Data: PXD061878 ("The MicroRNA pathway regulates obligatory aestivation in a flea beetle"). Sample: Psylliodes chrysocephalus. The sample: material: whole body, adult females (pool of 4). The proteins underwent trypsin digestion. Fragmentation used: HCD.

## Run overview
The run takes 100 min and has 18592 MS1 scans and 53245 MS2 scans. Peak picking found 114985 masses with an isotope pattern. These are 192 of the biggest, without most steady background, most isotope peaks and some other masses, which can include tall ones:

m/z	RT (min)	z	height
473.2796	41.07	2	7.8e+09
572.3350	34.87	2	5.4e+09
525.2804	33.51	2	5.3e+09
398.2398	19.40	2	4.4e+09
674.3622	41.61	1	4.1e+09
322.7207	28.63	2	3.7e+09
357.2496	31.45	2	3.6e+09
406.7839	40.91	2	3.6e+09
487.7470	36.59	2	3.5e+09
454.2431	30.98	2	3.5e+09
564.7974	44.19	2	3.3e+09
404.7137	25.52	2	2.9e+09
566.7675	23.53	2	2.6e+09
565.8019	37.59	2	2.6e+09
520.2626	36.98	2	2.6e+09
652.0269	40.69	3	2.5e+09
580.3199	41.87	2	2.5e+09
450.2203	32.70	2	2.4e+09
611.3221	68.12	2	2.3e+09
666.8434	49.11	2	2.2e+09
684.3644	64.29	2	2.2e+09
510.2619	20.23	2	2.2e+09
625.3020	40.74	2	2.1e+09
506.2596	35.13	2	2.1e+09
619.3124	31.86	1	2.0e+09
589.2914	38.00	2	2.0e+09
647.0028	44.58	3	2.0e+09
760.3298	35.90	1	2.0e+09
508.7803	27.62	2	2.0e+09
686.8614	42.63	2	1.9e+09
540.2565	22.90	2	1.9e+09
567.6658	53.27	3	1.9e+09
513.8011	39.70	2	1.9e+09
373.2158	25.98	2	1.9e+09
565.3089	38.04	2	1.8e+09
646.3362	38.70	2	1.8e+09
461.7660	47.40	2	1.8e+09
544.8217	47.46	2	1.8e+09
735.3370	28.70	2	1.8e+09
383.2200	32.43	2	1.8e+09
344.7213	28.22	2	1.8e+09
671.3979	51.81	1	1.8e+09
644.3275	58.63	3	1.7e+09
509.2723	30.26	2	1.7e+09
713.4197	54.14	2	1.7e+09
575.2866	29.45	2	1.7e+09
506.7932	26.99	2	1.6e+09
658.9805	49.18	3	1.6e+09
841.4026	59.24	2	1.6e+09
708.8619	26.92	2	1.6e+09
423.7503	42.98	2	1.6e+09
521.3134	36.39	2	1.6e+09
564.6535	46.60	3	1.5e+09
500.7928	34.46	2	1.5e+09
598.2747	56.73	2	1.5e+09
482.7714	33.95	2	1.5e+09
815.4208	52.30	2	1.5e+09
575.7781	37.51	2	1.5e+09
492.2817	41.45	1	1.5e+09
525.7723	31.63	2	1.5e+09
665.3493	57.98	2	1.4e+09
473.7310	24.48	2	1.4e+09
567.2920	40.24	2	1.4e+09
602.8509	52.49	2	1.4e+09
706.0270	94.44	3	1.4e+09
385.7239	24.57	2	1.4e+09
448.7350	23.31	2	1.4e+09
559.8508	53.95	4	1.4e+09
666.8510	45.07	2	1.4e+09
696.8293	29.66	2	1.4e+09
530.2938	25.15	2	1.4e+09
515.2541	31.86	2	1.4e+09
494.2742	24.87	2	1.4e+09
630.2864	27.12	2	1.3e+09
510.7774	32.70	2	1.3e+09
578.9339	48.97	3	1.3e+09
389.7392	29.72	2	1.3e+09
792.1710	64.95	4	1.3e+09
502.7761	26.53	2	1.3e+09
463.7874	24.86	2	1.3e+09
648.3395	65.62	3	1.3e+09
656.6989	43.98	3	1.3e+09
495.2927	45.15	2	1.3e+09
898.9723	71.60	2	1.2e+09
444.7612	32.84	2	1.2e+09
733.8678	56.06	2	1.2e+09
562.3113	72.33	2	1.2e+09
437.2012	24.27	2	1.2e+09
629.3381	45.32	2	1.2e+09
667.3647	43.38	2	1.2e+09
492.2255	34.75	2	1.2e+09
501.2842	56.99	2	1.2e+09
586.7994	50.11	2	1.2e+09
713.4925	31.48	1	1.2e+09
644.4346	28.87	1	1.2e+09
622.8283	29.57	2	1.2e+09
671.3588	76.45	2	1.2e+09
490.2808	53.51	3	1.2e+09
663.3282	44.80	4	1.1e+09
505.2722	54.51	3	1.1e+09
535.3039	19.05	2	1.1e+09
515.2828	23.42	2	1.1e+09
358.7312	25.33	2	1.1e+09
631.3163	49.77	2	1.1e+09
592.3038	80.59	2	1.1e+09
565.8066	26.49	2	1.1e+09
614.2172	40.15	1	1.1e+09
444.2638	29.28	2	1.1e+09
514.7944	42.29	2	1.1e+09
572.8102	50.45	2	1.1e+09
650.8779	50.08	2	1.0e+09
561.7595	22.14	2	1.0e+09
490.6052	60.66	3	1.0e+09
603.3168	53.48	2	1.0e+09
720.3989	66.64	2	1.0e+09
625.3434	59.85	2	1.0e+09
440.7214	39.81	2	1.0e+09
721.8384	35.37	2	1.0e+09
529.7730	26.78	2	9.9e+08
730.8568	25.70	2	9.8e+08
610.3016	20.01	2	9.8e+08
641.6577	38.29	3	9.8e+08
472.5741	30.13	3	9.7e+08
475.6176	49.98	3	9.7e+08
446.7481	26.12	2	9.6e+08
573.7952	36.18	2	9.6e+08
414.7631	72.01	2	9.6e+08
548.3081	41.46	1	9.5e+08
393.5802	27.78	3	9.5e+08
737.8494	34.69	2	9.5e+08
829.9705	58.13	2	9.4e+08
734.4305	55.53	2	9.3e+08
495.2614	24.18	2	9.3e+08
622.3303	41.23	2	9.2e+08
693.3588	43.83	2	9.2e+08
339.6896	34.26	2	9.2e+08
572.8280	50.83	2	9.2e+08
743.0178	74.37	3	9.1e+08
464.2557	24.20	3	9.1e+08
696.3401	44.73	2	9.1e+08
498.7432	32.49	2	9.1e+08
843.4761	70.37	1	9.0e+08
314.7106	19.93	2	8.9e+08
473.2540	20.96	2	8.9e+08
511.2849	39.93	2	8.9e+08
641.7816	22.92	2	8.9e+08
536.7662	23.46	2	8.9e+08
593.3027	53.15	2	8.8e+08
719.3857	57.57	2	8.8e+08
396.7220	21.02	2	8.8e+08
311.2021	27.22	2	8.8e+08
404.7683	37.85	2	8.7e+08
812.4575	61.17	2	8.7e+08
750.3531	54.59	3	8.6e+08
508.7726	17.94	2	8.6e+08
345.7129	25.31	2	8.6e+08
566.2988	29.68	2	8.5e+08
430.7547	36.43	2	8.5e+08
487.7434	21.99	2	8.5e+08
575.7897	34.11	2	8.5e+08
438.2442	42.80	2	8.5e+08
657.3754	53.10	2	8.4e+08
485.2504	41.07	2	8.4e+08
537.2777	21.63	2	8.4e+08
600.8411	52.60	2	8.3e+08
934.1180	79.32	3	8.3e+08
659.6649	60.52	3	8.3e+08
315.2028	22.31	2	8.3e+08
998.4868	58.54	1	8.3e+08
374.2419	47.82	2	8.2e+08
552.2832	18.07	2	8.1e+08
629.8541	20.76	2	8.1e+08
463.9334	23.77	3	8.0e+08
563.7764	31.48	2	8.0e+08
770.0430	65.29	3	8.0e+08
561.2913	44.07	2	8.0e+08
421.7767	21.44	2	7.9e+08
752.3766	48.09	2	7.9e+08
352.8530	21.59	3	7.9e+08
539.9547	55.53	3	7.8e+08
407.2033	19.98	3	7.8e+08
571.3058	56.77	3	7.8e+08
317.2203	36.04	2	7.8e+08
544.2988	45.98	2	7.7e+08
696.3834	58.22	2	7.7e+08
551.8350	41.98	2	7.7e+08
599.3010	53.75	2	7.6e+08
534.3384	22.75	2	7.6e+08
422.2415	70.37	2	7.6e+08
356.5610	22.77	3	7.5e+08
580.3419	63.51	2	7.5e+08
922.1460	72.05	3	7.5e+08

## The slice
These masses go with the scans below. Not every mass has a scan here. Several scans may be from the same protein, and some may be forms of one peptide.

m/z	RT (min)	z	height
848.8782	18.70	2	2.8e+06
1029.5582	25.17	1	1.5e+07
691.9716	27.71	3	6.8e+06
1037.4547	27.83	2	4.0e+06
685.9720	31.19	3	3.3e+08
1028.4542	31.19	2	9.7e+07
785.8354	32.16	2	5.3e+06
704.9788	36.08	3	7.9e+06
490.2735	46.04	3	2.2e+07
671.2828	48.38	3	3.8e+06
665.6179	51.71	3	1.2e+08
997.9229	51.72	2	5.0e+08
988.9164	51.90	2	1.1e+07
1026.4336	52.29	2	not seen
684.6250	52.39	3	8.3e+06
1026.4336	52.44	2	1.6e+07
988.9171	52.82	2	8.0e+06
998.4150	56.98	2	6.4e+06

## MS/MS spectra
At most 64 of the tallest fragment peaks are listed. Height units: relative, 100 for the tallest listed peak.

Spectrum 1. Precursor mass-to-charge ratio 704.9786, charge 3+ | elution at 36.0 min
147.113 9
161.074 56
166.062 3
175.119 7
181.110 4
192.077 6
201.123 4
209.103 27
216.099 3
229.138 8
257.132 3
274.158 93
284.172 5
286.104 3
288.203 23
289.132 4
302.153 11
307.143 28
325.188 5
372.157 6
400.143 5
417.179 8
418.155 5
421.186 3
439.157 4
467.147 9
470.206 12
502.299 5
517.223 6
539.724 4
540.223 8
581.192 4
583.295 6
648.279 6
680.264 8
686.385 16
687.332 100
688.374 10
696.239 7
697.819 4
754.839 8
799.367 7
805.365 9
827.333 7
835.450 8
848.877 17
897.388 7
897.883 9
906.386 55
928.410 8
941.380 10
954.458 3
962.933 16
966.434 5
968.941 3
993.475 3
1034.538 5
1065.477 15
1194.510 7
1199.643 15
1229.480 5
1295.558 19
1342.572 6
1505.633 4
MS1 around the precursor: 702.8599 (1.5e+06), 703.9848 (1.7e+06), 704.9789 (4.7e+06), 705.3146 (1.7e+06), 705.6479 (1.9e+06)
Candidate sequences:
#1 (+57.02)-MLDSTNVTEHESELYC(+57.02)K (fairly high)
#2 M(+57.02)LDSTNVTEHESELYC(+57.02)K (very low)
Too few site-determining ions to place the modification firmly.
Labelled peaks (top candidate): 147.113 y1+, 307.143 y2+, 470.206 y3+, 583.295 y4+, 799.367 y6+, 928.410 y7+, 1065.477 y8+, 1194.510 y9+, 1295.558 y10+, 648.279 y10++, 697.819 y11++, 754.839 y12++, 805.365 y13++, 848.877 y14++, 906.386 y15++, 962.933 y16++, 302.153 b2+, 417.179 b3+, 289.132 y2-H2O+, 897.388 y15-H2O++, 897.883 y15-NH3++, 161.074 a1+, 274.158 a2+, 201.123 int(VT), 216.099 int(TN), 418.155 int(DSTN)

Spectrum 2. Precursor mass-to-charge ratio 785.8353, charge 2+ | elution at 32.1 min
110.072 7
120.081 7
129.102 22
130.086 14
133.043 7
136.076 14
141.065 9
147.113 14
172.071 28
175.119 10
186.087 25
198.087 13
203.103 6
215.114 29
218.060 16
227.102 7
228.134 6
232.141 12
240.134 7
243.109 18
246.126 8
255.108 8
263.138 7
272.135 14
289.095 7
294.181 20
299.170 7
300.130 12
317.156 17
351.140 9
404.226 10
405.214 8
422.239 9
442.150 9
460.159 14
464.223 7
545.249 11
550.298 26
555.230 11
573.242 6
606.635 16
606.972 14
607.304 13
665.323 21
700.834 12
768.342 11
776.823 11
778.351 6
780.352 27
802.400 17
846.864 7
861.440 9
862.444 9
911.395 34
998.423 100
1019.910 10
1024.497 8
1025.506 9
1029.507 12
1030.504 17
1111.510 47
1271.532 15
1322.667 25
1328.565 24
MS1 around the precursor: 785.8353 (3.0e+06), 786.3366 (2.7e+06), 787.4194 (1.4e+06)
Candidate sequences:
#1 GGGAGC(+57.02)LSMDDGAQFK (high)
Labelled peaks: 147.113 y1+, 294.181 y2+, 422.239 y3+, 550.298 y5+, 665.323 y6+, 780.352 y7+, 911.395 y8+, 998.423 y9+, 1111.510 y10+, 1271.532 y11+, 1328.565 y12+, 172.071 b3+, 243.109 b4+, 300.130 b5+, 460.159 b6+, 573.242 b7+, 129.102 y1-H2O+, 130.086 y1-NH3+, 404.226 y3-H2O+, 405.214 y3-NH3+, 442.150 b6-H2O+, 555.230 b7-H2O+, 215.114 a4+, 272.135 a5+, 545.249 a7+, 776.823 parent-H2O++, 186.087 int(GGA), 218.060 int(GC(+57.02)), 289.095 int(AGC(+57.02)), 120.081 F immonium, 133.043 C(cam) immonium

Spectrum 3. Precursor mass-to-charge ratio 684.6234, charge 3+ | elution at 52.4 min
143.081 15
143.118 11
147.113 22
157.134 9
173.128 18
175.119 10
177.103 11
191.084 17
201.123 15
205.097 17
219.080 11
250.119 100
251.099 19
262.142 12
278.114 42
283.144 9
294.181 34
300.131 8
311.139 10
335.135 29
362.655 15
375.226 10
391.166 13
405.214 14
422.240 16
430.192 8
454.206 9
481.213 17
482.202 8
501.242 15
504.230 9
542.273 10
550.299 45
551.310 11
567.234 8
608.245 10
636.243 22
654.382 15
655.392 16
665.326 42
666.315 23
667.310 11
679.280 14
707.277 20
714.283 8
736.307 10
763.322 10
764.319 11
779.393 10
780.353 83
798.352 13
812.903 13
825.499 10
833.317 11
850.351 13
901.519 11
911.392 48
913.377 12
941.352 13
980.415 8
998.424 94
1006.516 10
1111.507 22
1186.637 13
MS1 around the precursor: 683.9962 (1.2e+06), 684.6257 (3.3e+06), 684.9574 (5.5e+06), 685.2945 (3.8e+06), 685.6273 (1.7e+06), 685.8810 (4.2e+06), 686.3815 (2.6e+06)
Compared with scan 2, the neutral mass is about 481.19 Da heavier. The peaks in common include that scan's y2+, y3+, y5+, y6+, y7+, y8+, y9+ and y10+. Moved by the same mass: that scan's b6+ to 941.352 (b10+ here).
Candidate sequences:
#1 (+57.02)-GYGFGGGAGC(+57.02)LSMDDGAQFK (medium)
Labelled peaks: 147.113 y1+, 294.181 y2+, 422.240 y3+, 550.299 y5+, 665.326 y6+, 780.353 y7+, 911.392 y8+, 998.424 y9+, 1111.507 y10+, 278.114 b2+, 335.135 b3+, 482.202 b4+, 941.352 b10+, 405.214 y3-NH3+, 980.415 y9-H2O+, 763.322 b9-H2O+, 250.119 a2+, 454.206 a4+, 173.128 int(LS-CO), 177.103 int(GF-CO), 191.084 int(SM-CO), 201.123 int(LS), 205.097 int(GF), 219.080 int(SM)

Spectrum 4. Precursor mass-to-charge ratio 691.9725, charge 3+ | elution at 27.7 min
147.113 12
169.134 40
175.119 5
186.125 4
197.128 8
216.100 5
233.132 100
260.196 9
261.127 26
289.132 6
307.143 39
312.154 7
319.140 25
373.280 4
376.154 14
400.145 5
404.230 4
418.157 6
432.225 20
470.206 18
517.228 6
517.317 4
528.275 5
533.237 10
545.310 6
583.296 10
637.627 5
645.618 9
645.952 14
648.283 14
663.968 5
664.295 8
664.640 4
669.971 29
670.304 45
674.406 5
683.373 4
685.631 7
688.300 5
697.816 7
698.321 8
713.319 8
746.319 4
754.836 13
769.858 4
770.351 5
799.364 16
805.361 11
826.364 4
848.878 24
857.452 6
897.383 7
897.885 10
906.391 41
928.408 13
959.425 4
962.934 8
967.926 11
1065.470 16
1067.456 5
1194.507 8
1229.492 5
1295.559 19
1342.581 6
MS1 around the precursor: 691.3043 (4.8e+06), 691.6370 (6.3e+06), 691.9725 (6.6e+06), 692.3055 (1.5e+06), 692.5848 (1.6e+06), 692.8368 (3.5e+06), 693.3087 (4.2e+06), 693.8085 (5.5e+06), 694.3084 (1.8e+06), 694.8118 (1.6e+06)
Candidate sequences:
#1 M(+15.99)LDSTNVTEHESELYC(+57.02)K as its M+2 isotope (high)
Labelled peaks: 147.113 y1+, 307.143 y2+, 470.206 y3+, 583.296 y4+, 799.364 y6+, 928.408 y7+, 1065.470 y8+, 533.237 y8++, 1194.507 y9+, 1295.559 y10+, 648.283 y10++, 697.816 y11++, 754.836 y12++, 805.361 y13++, 848.878 y14++, 906.391 y15++, 962.934 y16++, 261.127 b2+, 376.154 b3+, 289.132 y2-H2O+, 746.319 y12-NH3++, 897.383 y15-H2O++, 897.885 y15-NH3++, 197.128 b2-CH4SO+, 312.154 b3-CH4SO+, 233.132 a2+, 669.971 parent-CH4SO+++, 685.631 parent-NH3+++, 216.100 int(TN), 418.157 int(DSTN), 670.304 parent-CH4SO+++ isotope, 698.321 y11++ isotope

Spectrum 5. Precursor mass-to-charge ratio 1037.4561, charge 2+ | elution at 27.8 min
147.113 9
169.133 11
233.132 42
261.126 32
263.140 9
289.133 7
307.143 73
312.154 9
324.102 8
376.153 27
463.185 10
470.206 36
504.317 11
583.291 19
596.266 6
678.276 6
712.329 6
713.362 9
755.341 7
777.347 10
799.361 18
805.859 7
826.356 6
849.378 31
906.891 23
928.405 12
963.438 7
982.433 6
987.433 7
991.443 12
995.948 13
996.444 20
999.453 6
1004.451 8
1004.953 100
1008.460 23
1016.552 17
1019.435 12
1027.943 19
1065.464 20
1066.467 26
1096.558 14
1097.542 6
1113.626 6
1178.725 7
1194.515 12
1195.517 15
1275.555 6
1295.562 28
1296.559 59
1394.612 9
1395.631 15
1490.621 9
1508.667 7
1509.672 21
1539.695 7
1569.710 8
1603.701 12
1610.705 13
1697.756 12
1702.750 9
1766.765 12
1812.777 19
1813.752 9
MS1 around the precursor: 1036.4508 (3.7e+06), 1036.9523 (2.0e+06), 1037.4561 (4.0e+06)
Candidate sequences:
#1 M(+15.99)LDSTNVTEHESELYC(+57.02)K as its M+2 isotope (fairly high)
#2 M(+15.99)LDSTN(+0.98)VTEHESELYC(+57.02)K as its M+1 isotope (very low)
A deamidated peptide is hard to tell from a heavier isotope of the unmodified one.
Labelled peaks (top candidate): 147.113 y1+, 307.143 y2+, 470.206 y3+, 583.291 y4+, 712.329 y5+, 799.361 y6+, 928.405 y7+, 1065.464 y8+, 1194.515 y9+, 1295.562 y10+, 1394.612 y11+, 1508.667 y12+, 261.126 b2+, 376.153 b3+, 463.185 b4+, 678.276 b6+, 777.347 b7+, 289.133 y2-H2O+, 312.154 b3-CH4SO+, 233.132 a2+, 1004.451 parent-CH4SO++, 1027.943 parent-NH3++, 1004.953 parent-CH4SO++ isotope, 1066.467 y8+ isotope, 1195.517 y9+ isotope, 1296.559 y10+ isotope, 1509.672 y12+ isotope

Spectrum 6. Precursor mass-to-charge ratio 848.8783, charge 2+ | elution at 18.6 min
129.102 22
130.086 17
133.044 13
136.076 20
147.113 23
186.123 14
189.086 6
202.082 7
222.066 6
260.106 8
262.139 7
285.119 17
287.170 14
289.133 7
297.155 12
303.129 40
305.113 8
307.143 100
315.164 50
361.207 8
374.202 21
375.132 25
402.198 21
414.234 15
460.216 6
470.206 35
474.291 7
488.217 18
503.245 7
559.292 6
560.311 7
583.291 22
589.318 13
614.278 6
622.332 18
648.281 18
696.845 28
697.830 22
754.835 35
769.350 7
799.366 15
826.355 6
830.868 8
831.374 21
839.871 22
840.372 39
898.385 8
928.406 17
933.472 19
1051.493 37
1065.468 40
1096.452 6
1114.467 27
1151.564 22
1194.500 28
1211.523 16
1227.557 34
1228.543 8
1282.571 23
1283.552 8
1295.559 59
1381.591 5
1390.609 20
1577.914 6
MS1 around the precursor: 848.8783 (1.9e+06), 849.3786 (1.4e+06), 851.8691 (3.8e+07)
Against scan 1, the neutral mass is about 416.17 Da lighter. Recurring here: that scan's y4+, y6+, y7+, y8+, y9+, y10+, y10++ and y12++.
Candidate sequences:
#1 STNVTEHESELYC(+57.02)K (high)
Labelled peaks: 147.113 y1+, 307.143 y2+, 470.206 y3+, 583.291 y4+, 799.366 y6+, 928.406 y7+, 1065.468 y8+, 1194.500 y9+, 1295.559 y10+, 648.281 y10++, 754.835 y12++, 189.086 b2+, 303.129 b3+, 402.198 b4+, 503.245 b5+, 769.350 b7+, 898.385 b8+, 1114.467 b10+, 1227.557 b11+, 614.278 b11++, 1390.609 b12+, 129.102 y1-H2O+, 130.086 y1-NH3+, 289.133 y2-H2O+, 285.119 b3-H2O+, 1096.452 b10-H2O+, 374.202 a4+, 839.871 parent-H2O++, 840.372 parent-NH3++, 297.155 int(TNV-H2O), 315.164 int(TNV), 133.044 C(cam) immonium, 136.076 Y immonium

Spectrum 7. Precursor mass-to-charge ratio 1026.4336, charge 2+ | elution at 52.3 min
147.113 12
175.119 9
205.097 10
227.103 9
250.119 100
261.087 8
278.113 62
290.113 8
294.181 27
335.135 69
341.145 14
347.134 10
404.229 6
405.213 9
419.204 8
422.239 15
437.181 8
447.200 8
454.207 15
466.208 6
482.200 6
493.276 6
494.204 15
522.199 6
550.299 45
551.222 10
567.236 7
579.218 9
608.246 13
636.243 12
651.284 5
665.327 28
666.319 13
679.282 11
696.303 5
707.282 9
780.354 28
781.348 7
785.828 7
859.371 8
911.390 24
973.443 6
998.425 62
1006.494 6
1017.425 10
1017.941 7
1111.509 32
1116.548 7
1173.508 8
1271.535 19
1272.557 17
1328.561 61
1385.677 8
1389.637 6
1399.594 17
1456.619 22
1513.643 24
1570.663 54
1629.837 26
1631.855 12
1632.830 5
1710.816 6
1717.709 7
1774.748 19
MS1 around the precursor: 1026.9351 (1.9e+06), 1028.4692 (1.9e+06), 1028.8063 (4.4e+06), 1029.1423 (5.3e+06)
Candidate sequences: unidentified

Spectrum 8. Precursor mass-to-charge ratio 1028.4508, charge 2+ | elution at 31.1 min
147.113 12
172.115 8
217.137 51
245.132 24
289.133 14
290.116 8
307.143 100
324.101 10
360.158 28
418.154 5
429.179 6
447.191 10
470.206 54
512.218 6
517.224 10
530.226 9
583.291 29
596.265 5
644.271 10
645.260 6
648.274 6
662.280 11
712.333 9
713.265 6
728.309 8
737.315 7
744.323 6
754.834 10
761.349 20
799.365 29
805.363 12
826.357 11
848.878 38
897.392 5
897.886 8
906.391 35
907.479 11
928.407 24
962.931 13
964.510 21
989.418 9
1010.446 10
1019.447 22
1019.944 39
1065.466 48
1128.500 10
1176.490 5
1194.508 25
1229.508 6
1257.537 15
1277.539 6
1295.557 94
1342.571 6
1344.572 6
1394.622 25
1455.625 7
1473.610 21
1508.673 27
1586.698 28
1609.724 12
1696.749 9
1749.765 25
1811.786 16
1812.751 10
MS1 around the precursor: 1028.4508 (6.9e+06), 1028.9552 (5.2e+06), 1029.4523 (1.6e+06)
Compared with scan 1, this peptide measures about 57.03 Da lighter. The peaks in common include that scan's y8+, y9+, y10+, y12++, y13++, y14++, y15++ and y16++. Moved by the same mass: that scan's b2+ to 245.132, b3+ to 360.158.
Candidate sequences:
#1 MLDSTNVTEHESELYC(+57.02)K (high)
Labelled peaks: 147.113 y1+, 307.143 y2+, 470.206 y3+, 583.291 y4+, 712.333 y5+, 799.365 y6+, 928.407 y7+, 1065.466 y8+, 1194.508 y9+, 1295.557 y10+, 1394.622 y11+, 1508.673 y12+, 754.834 y12++, 1609.724 y13+, 805.363 y13++, 1696.749 y14+, 848.878 y14++, 1811.786 y15+, 906.391 y15++, 962.931 y16++, 245.132 b2+, 360.158 b3+, 447.191 b4+, 662.280 b6+, 761.349 b7+, 1128.500 b10+, 1257.537 b11+, 1344.572 b12+, 1473.610 b13+, 737.315 b13++, 1586.698 b14+, 1749.765 b15+, 289.133 y2-H2O+, 290.116 y2-NH3+, 1176.490 y9-H2O+, 1277.539 y10-H2O+, 897.392 y15-H2O++, 429.179 b4-H2O+, 530.226 b5-H2O+, 644.271 b6-H2O+, 645.260 b6-NH3+, 744.323 b7-NH3+, 728.309 b13-H2O++, 217.137 a2+, 1019.447 parent-H2O++, 1019.944 parent-NH3++, 324.101 int(YC(+57.02)), 418.154 int(DSTN), 897.886 y15-H2O++ isotope

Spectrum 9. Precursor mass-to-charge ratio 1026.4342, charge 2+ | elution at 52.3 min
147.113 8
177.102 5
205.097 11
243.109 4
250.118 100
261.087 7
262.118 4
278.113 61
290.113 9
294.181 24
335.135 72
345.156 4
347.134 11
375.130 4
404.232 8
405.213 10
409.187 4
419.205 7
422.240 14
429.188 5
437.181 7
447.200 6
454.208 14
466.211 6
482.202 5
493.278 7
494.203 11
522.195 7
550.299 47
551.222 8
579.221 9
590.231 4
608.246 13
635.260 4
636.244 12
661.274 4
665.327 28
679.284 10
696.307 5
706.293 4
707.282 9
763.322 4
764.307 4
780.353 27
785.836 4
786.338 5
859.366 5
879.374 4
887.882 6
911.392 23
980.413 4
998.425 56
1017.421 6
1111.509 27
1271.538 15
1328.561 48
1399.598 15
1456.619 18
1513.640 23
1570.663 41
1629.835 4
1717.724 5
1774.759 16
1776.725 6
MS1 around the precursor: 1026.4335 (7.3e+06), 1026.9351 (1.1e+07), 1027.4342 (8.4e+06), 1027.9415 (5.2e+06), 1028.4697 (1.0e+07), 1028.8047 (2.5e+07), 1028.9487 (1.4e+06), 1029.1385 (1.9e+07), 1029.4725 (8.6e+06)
Candidate sequences: none found

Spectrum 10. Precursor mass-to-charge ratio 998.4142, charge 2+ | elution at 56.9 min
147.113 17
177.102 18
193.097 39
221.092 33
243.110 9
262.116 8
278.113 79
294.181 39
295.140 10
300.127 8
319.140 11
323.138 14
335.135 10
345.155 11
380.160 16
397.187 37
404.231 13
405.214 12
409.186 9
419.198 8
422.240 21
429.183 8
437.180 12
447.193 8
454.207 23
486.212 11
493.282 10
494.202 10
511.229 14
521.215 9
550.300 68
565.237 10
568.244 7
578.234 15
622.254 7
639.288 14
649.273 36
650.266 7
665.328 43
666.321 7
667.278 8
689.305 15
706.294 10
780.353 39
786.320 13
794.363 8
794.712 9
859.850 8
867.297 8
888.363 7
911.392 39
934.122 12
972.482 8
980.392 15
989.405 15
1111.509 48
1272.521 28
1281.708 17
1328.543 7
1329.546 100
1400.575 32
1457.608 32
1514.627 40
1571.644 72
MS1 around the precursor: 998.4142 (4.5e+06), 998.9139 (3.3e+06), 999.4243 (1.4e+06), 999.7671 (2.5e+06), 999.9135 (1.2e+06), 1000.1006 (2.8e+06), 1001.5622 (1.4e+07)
Candidate sequences: no confident match

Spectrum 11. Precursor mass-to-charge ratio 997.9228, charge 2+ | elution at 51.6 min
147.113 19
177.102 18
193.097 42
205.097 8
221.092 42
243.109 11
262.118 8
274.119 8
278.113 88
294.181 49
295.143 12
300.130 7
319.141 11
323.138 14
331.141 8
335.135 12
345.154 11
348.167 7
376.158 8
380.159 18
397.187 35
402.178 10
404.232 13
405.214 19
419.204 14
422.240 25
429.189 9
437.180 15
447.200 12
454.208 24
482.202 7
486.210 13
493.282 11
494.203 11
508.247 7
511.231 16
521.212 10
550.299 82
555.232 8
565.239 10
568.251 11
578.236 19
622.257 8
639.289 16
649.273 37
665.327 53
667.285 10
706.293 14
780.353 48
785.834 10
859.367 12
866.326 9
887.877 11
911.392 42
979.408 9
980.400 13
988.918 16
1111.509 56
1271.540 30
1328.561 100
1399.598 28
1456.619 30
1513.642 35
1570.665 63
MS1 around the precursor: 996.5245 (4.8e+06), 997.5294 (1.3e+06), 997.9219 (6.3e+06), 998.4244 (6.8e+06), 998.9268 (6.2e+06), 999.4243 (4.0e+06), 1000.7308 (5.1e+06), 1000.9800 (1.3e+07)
Against scan 2, the neutral mass is about 424.18 Da heavier. Shared peaks include that scan's y3+, y5+, y6+, y7+, y8+, y10+, y11+ and y12+. Shifted by that mass: scan 2's b4+ to 667.285 (b8+ here).
Candidate sequences:
#1 GYGFGGGAGC(+57.02)LSMDDGAQFK (high)
Labelled peaks: 147.113 y1+, 294.181 y2+, 422.240 y3+, 493.282 y4+, 550.299 y5+, 665.327 y6+, 780.353 y7+, 911.392 y8+, 1111.509 y10+, 1271.540 y11+, 1328.561 y12+, 1399.598 y13+, 1456.619 y14+, 1513.642 y15+, 1570.665 y16+, 785.834 y16++, 859.367 y17++, 887.877 y18++, 221.092 b2+, 278.113 b3+, 482.202 b5+, 667.285 b8+, 404.232 y3-H2O+, 405.214 y3-NH3+, 521.212 b6-H2O+, 578.236 b7-H2O+, 649.273 b8-H2O+, 706.293 b9-H2O+, 866.326 b10-H2O+, 979.408 b11-H2O+, 193.097 a2+, 454.208 a5+, 639.289 a8+, 988.918 parent-H2O++, 177.102 int(GF-CO), 205.097 int(GF), 243.109 int(GGGA), 262.118 int(GFG), 319.141 int(GFGG), 331.141 int(GC(+57.02)L), 402.178 int(AGC(+57.02)L)

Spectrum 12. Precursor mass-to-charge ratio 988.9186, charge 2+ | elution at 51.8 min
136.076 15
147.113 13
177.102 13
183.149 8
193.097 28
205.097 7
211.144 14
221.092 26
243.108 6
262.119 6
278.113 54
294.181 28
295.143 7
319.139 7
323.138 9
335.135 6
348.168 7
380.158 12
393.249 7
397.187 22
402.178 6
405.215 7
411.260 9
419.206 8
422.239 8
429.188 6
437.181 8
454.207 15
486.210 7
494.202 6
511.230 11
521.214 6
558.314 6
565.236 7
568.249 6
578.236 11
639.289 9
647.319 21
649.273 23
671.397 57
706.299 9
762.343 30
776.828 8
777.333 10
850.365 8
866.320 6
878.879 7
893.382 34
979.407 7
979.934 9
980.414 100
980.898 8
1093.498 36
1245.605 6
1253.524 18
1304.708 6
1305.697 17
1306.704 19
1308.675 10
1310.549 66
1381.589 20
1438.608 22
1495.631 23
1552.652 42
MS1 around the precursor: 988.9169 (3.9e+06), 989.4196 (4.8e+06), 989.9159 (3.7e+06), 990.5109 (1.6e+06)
Against scan 11, the neutral mass is about 18.01 Da lighter. Shared peaks include that scan's b2+, b3+, y1+, y2+ and y3+. Shifted by that mass: that scan's y6+ to 647.319, y7+ to 762.343, y8+ to 893.382, y10+ to 1093.498, y11+ to 1253.524.
Candidate sequences:
#1 GYGFGGGAGC(+57.02)LSMDD(-18.01)GAQFK (fairly high)
Labelled peaks: 147.113 y1+, 294.181 y2+, 422.239 y3+, 647.319 y6+, 762.343 y7+, 893.382 y8+, 980.414 y9+, 1093.498 y10+, 1253.524 y11+, 1310.549 y12+, 1381.589 y13+, 1438.608 y14+, 1495.631 y15+, 1552.652 y16+, 776.828 y16++, 850.365 y17++, 878.879 y18++, 221.092 b2+, 278.113 b3+, 405.215 y3-NH3+, 521.214 b6-H2O+, 578.236 b7-H2O+, 649.273 b8-H2O+, 706.299 b9-H2O+, 866.320 b10-H2O+, 979.407 b11-H2O+, 193.097 a2+, 177.102 int(GF-CO), 205.097 int(GF), 243.108 int(GGGA), 262.119 int(GFG), 319.139 int(GFGG), 402.178 int(AGC(+57.02)L), 136.076 Y immonium, 777.333 y16++ isotope

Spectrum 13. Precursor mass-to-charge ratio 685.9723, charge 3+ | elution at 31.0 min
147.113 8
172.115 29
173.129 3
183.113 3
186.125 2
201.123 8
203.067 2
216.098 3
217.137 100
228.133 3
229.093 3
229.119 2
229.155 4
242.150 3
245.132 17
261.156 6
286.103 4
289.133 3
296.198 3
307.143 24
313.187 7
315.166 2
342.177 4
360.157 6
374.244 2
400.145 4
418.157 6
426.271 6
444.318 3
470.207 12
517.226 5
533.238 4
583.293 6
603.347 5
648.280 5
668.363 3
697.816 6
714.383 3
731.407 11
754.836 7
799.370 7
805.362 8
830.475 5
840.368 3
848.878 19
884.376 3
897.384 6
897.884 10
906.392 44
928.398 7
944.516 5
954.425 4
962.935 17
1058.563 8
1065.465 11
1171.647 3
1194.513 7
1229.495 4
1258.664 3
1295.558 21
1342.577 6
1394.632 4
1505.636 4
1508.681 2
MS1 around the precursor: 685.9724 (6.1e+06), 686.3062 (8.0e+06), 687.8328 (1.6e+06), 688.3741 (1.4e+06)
The same neutral mass as scan 8, at another charge and at about the same time. Shared peaks include that scan's y10+, y11+, y12+, y12++, y13++, y14++, y15++ and y16++.
Candidate sequences:
#1 MLDSTNVTEHESELYC(+57.02)K (high)
Labelled peaks: 147.113 y1+, 307.143 y2+, 470.207 y3+, 583.293 y4+, 799.370 y6+, 928.398 y7+, 1065.465 y8+, 533.238 y8++, 1194.513 y9+, 1295.558 y10+, 648.280 y10++, 1394.632 y11+, 697.816 y11++, 1508.681 y12+, 754.836 y12++, 805.362 y13++, 848.878 y14++, 906.392 y15++, 962.935 y16++, 245.132 b2+, 360.157 b3+, 289.133 y2-H2O+, 840.368 y14-NH3++, 897.384 y15-H2O++, 897.884 y15-NH3++, 954.425 y16-NH3++, 217.137 a2+, 173.129 int(VT-CO), 183.113 int(VT-H2O), 201.123 int(VT), 203.067 int(DS), 216.098 int(TN), 229.119 int(LD), 315.166 int(TNV), 418.157 int(DSTN)

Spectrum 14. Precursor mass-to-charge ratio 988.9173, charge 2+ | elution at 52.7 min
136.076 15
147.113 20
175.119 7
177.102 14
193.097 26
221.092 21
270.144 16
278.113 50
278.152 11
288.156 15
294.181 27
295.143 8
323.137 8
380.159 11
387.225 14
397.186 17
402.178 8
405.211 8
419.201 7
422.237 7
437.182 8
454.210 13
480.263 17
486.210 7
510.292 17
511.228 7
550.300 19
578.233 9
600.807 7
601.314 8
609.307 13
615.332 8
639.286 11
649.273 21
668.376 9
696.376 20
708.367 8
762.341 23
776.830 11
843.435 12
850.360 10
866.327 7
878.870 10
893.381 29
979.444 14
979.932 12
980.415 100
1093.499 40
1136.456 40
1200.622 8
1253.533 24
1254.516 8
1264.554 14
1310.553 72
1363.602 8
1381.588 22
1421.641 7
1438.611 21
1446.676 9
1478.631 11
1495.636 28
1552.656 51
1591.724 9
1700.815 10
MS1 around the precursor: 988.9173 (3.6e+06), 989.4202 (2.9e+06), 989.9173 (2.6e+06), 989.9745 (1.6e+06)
Candidate sequences:
#1 GYGFGGGAGC(+57.02)LSMD(-18.01)DGAQFK (low)
#2 GYGFGGGAGC(+57.02)LSMDD(-18.01)GAQFK (low)
Too few site-determining ions to place the modification firmly.
Labelled peaks (top candidate): 147.113 y1+, 294.181 y2+, 422.237 y3+, 550.300 y5+, 762.341 y7+, 893.381 y8+, 980.415 y9+, 1093.499 y10+, 1253.533 y11+, 1310.553 y12+, 1381.588 y13+, 1438.611 y14+, 1495.636 y15+, 1552.656 y16+, 776.830 y16++, 850.360 y17++, 878.870 y18++, 221.092 b2+, 278.113 b3+, 405.211 y3-NH3+, 578.233 b7-H2O+, 649.273 b8-H2O+, 866.327 b10-H2O+, 193.097 a2+, 402.178 int(AGC(+57.02)L), 136.076 Y immonium

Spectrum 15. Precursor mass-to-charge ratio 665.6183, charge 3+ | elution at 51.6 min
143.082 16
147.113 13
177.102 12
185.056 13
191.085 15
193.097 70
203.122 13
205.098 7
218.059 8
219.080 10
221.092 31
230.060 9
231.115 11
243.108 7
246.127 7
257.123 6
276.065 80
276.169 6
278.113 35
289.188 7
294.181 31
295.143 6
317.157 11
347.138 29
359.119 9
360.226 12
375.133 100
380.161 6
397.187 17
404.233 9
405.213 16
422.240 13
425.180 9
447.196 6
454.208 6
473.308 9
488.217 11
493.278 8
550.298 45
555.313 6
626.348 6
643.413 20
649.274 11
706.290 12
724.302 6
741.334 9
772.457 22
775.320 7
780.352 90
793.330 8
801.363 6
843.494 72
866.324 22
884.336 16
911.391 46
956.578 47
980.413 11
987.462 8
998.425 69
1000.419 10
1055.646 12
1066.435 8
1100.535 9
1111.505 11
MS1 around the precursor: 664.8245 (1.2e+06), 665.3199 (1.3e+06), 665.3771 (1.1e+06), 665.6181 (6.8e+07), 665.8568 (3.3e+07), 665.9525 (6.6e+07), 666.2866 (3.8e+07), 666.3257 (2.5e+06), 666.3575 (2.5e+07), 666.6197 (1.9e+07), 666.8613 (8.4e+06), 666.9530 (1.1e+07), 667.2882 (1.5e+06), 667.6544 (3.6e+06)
The same neutral mass as scan 11, at another charge and at about the same time. The peaks in common include that scan's y1+, y2+, y3+, y4+, y5+, y7+, y8+ and y10+.
Candidate sequences:
#1 GYGFGGGAGC(+57.02)LSMDDGAQFK (high)
Labelled peaks: 147.113 y1+, 294.181 y2+, 422.240 y3+, 493.278 y4+, 550.298 y5+, 780.352 y7+, 911.391 y8+, 998.425 y9+, 1111.505 y10+, 221.092 b2+, 278.113 b3+, 425.180 b4+, 724.302 b9+, 884.336 b10+, 276.169 y2-H2O+, 405.213 y3-NH3+, 447.196 y8-H2O++, 980.413 y9-H2O+, 649.274 b8-H2O+, 706.290 b9-H2O+, 866.324 b10-H2O+, 1066.435 b12-H2O+, 193.097 a2+, 397.187 a4+, 177.102 int(GF-CO), 191.085 int(SM-CO), 205.098 int(GF), 218.059 int(GC(+57.02)), 219.080 int(SM), 243.108 int(GGGA), 257.123 int(GAQ), 359.119 int(DDGA)

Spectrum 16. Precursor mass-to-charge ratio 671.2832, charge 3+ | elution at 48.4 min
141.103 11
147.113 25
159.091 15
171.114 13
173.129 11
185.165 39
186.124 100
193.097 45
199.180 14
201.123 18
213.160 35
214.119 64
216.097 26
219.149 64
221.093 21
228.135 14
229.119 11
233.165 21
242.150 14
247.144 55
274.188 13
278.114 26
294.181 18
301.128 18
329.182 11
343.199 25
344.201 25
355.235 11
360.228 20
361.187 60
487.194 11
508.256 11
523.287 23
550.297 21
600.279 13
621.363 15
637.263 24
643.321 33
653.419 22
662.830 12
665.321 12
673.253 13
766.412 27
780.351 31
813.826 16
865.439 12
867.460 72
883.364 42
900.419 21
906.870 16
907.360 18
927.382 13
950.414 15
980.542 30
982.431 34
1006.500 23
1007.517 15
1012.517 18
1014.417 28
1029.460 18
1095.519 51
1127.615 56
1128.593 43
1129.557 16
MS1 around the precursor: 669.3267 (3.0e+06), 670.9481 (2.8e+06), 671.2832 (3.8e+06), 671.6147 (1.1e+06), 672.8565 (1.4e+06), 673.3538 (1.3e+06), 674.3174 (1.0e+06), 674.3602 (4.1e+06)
Candidate sequences:
#1 GYGFGGGAGC(+57.02)LSM(+15.99)DDGAQFK as its M+1 isotope (high)
Labelled peaks: 147.113 y1+, 294.181 y2+, 247.144 y4++, 550.297 y5+, 665.321 y6+, 780.351 y7+, 927.382 y8+, 1014.417 y9+, 221.093 b2+, 278.114 b3+, 950.414 y9-CH4SO+, 193.097 a2+

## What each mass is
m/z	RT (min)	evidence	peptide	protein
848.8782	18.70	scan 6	STNVTEHESELYC(+57.02)K	LIM zinc-binding domain-containing protein (A0A9P0CQ77)
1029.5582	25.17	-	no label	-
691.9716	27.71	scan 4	M(+15.99)LDSTNVTEHESELYC(+57.02)K as its M+2 isotope	LIM zinc-binding domain-containing protein (A0A9P0CQ77)
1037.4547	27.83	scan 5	M(+15.99)LDSTNVTEHESELYC(+57.02)K as its M+2 isotope	LIM zinc-binding domain-containing protein (A0A9P0CQ77)
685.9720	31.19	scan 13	MLDSTNVTEHESELYC(+57.02)K	LIM zinc-binding domain-containing protein (A0A9P0CQ77)
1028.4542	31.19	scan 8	MLDSTNVTEHESELYC(+57.02)K	LIM zinc-binding domain-containing protein (A0A9P0CQ77)
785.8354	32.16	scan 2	GGGAGC(+57.02)LSMDDGAQFK	LIM zinc-binding domain-containing protein (A0A9P0CQ77)
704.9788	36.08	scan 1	(+57.02)-MLDSTNVTEHESELYC(+57.02)K (site uncertain)	LIM zinc-binding domain-containing protein (A0A9P0CQ77)
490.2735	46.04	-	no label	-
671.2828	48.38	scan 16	GYGFGGGAGC(+57.02)LSM(+15.99)DDGAQFK as its M+1 isotope	LIM zinc-binding domain-containing protein (A0A9P0CQ77)
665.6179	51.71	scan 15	GYGFGGGAGC(+57.02)LSMDDGAQFK	LIM zinc-binding domain-containing protein (A0A9P0CQ77)
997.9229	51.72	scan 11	GYGFGGGAGC(+57.02)LSMDDGAQFK	LIM zinc-binding domain-containing protein (A0A9P0CQ77)
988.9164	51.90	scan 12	GYGFGGGAGC(+57.02)LSMDD(-18.01)GAQFK	LIM zinc-binding domain-containing protein (A0A9P0CQ77)
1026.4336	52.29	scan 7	no label	-
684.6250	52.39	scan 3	(+57.02)-GYGFGGGAGC(+57.02)LSMDDGAQFK (uncertain)	LIM zinc-binding domain-containing protein (A0A9P0CQ77), if the peptide is right
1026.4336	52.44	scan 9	no label	-
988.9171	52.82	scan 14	GYGFGGGAGC(+57.02)LSMD(-18.01)DGAQFK (site uncertain)	LIM zinc-binding domain-containing protein (A0A9P0CQ77)
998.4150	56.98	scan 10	no label	-

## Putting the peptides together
- Scans 1, 2, 4, 5, 6, 8, 11, 12, 13, 14, 15 and 16: 4 peptides of LIM zinc-binding domain-containing protein (PSYICH_LOCUS7590, A0A9P0CQ77). These scans cover residues 44-60 and 71-90 of its 491 residues. Scan 3 may belong here too.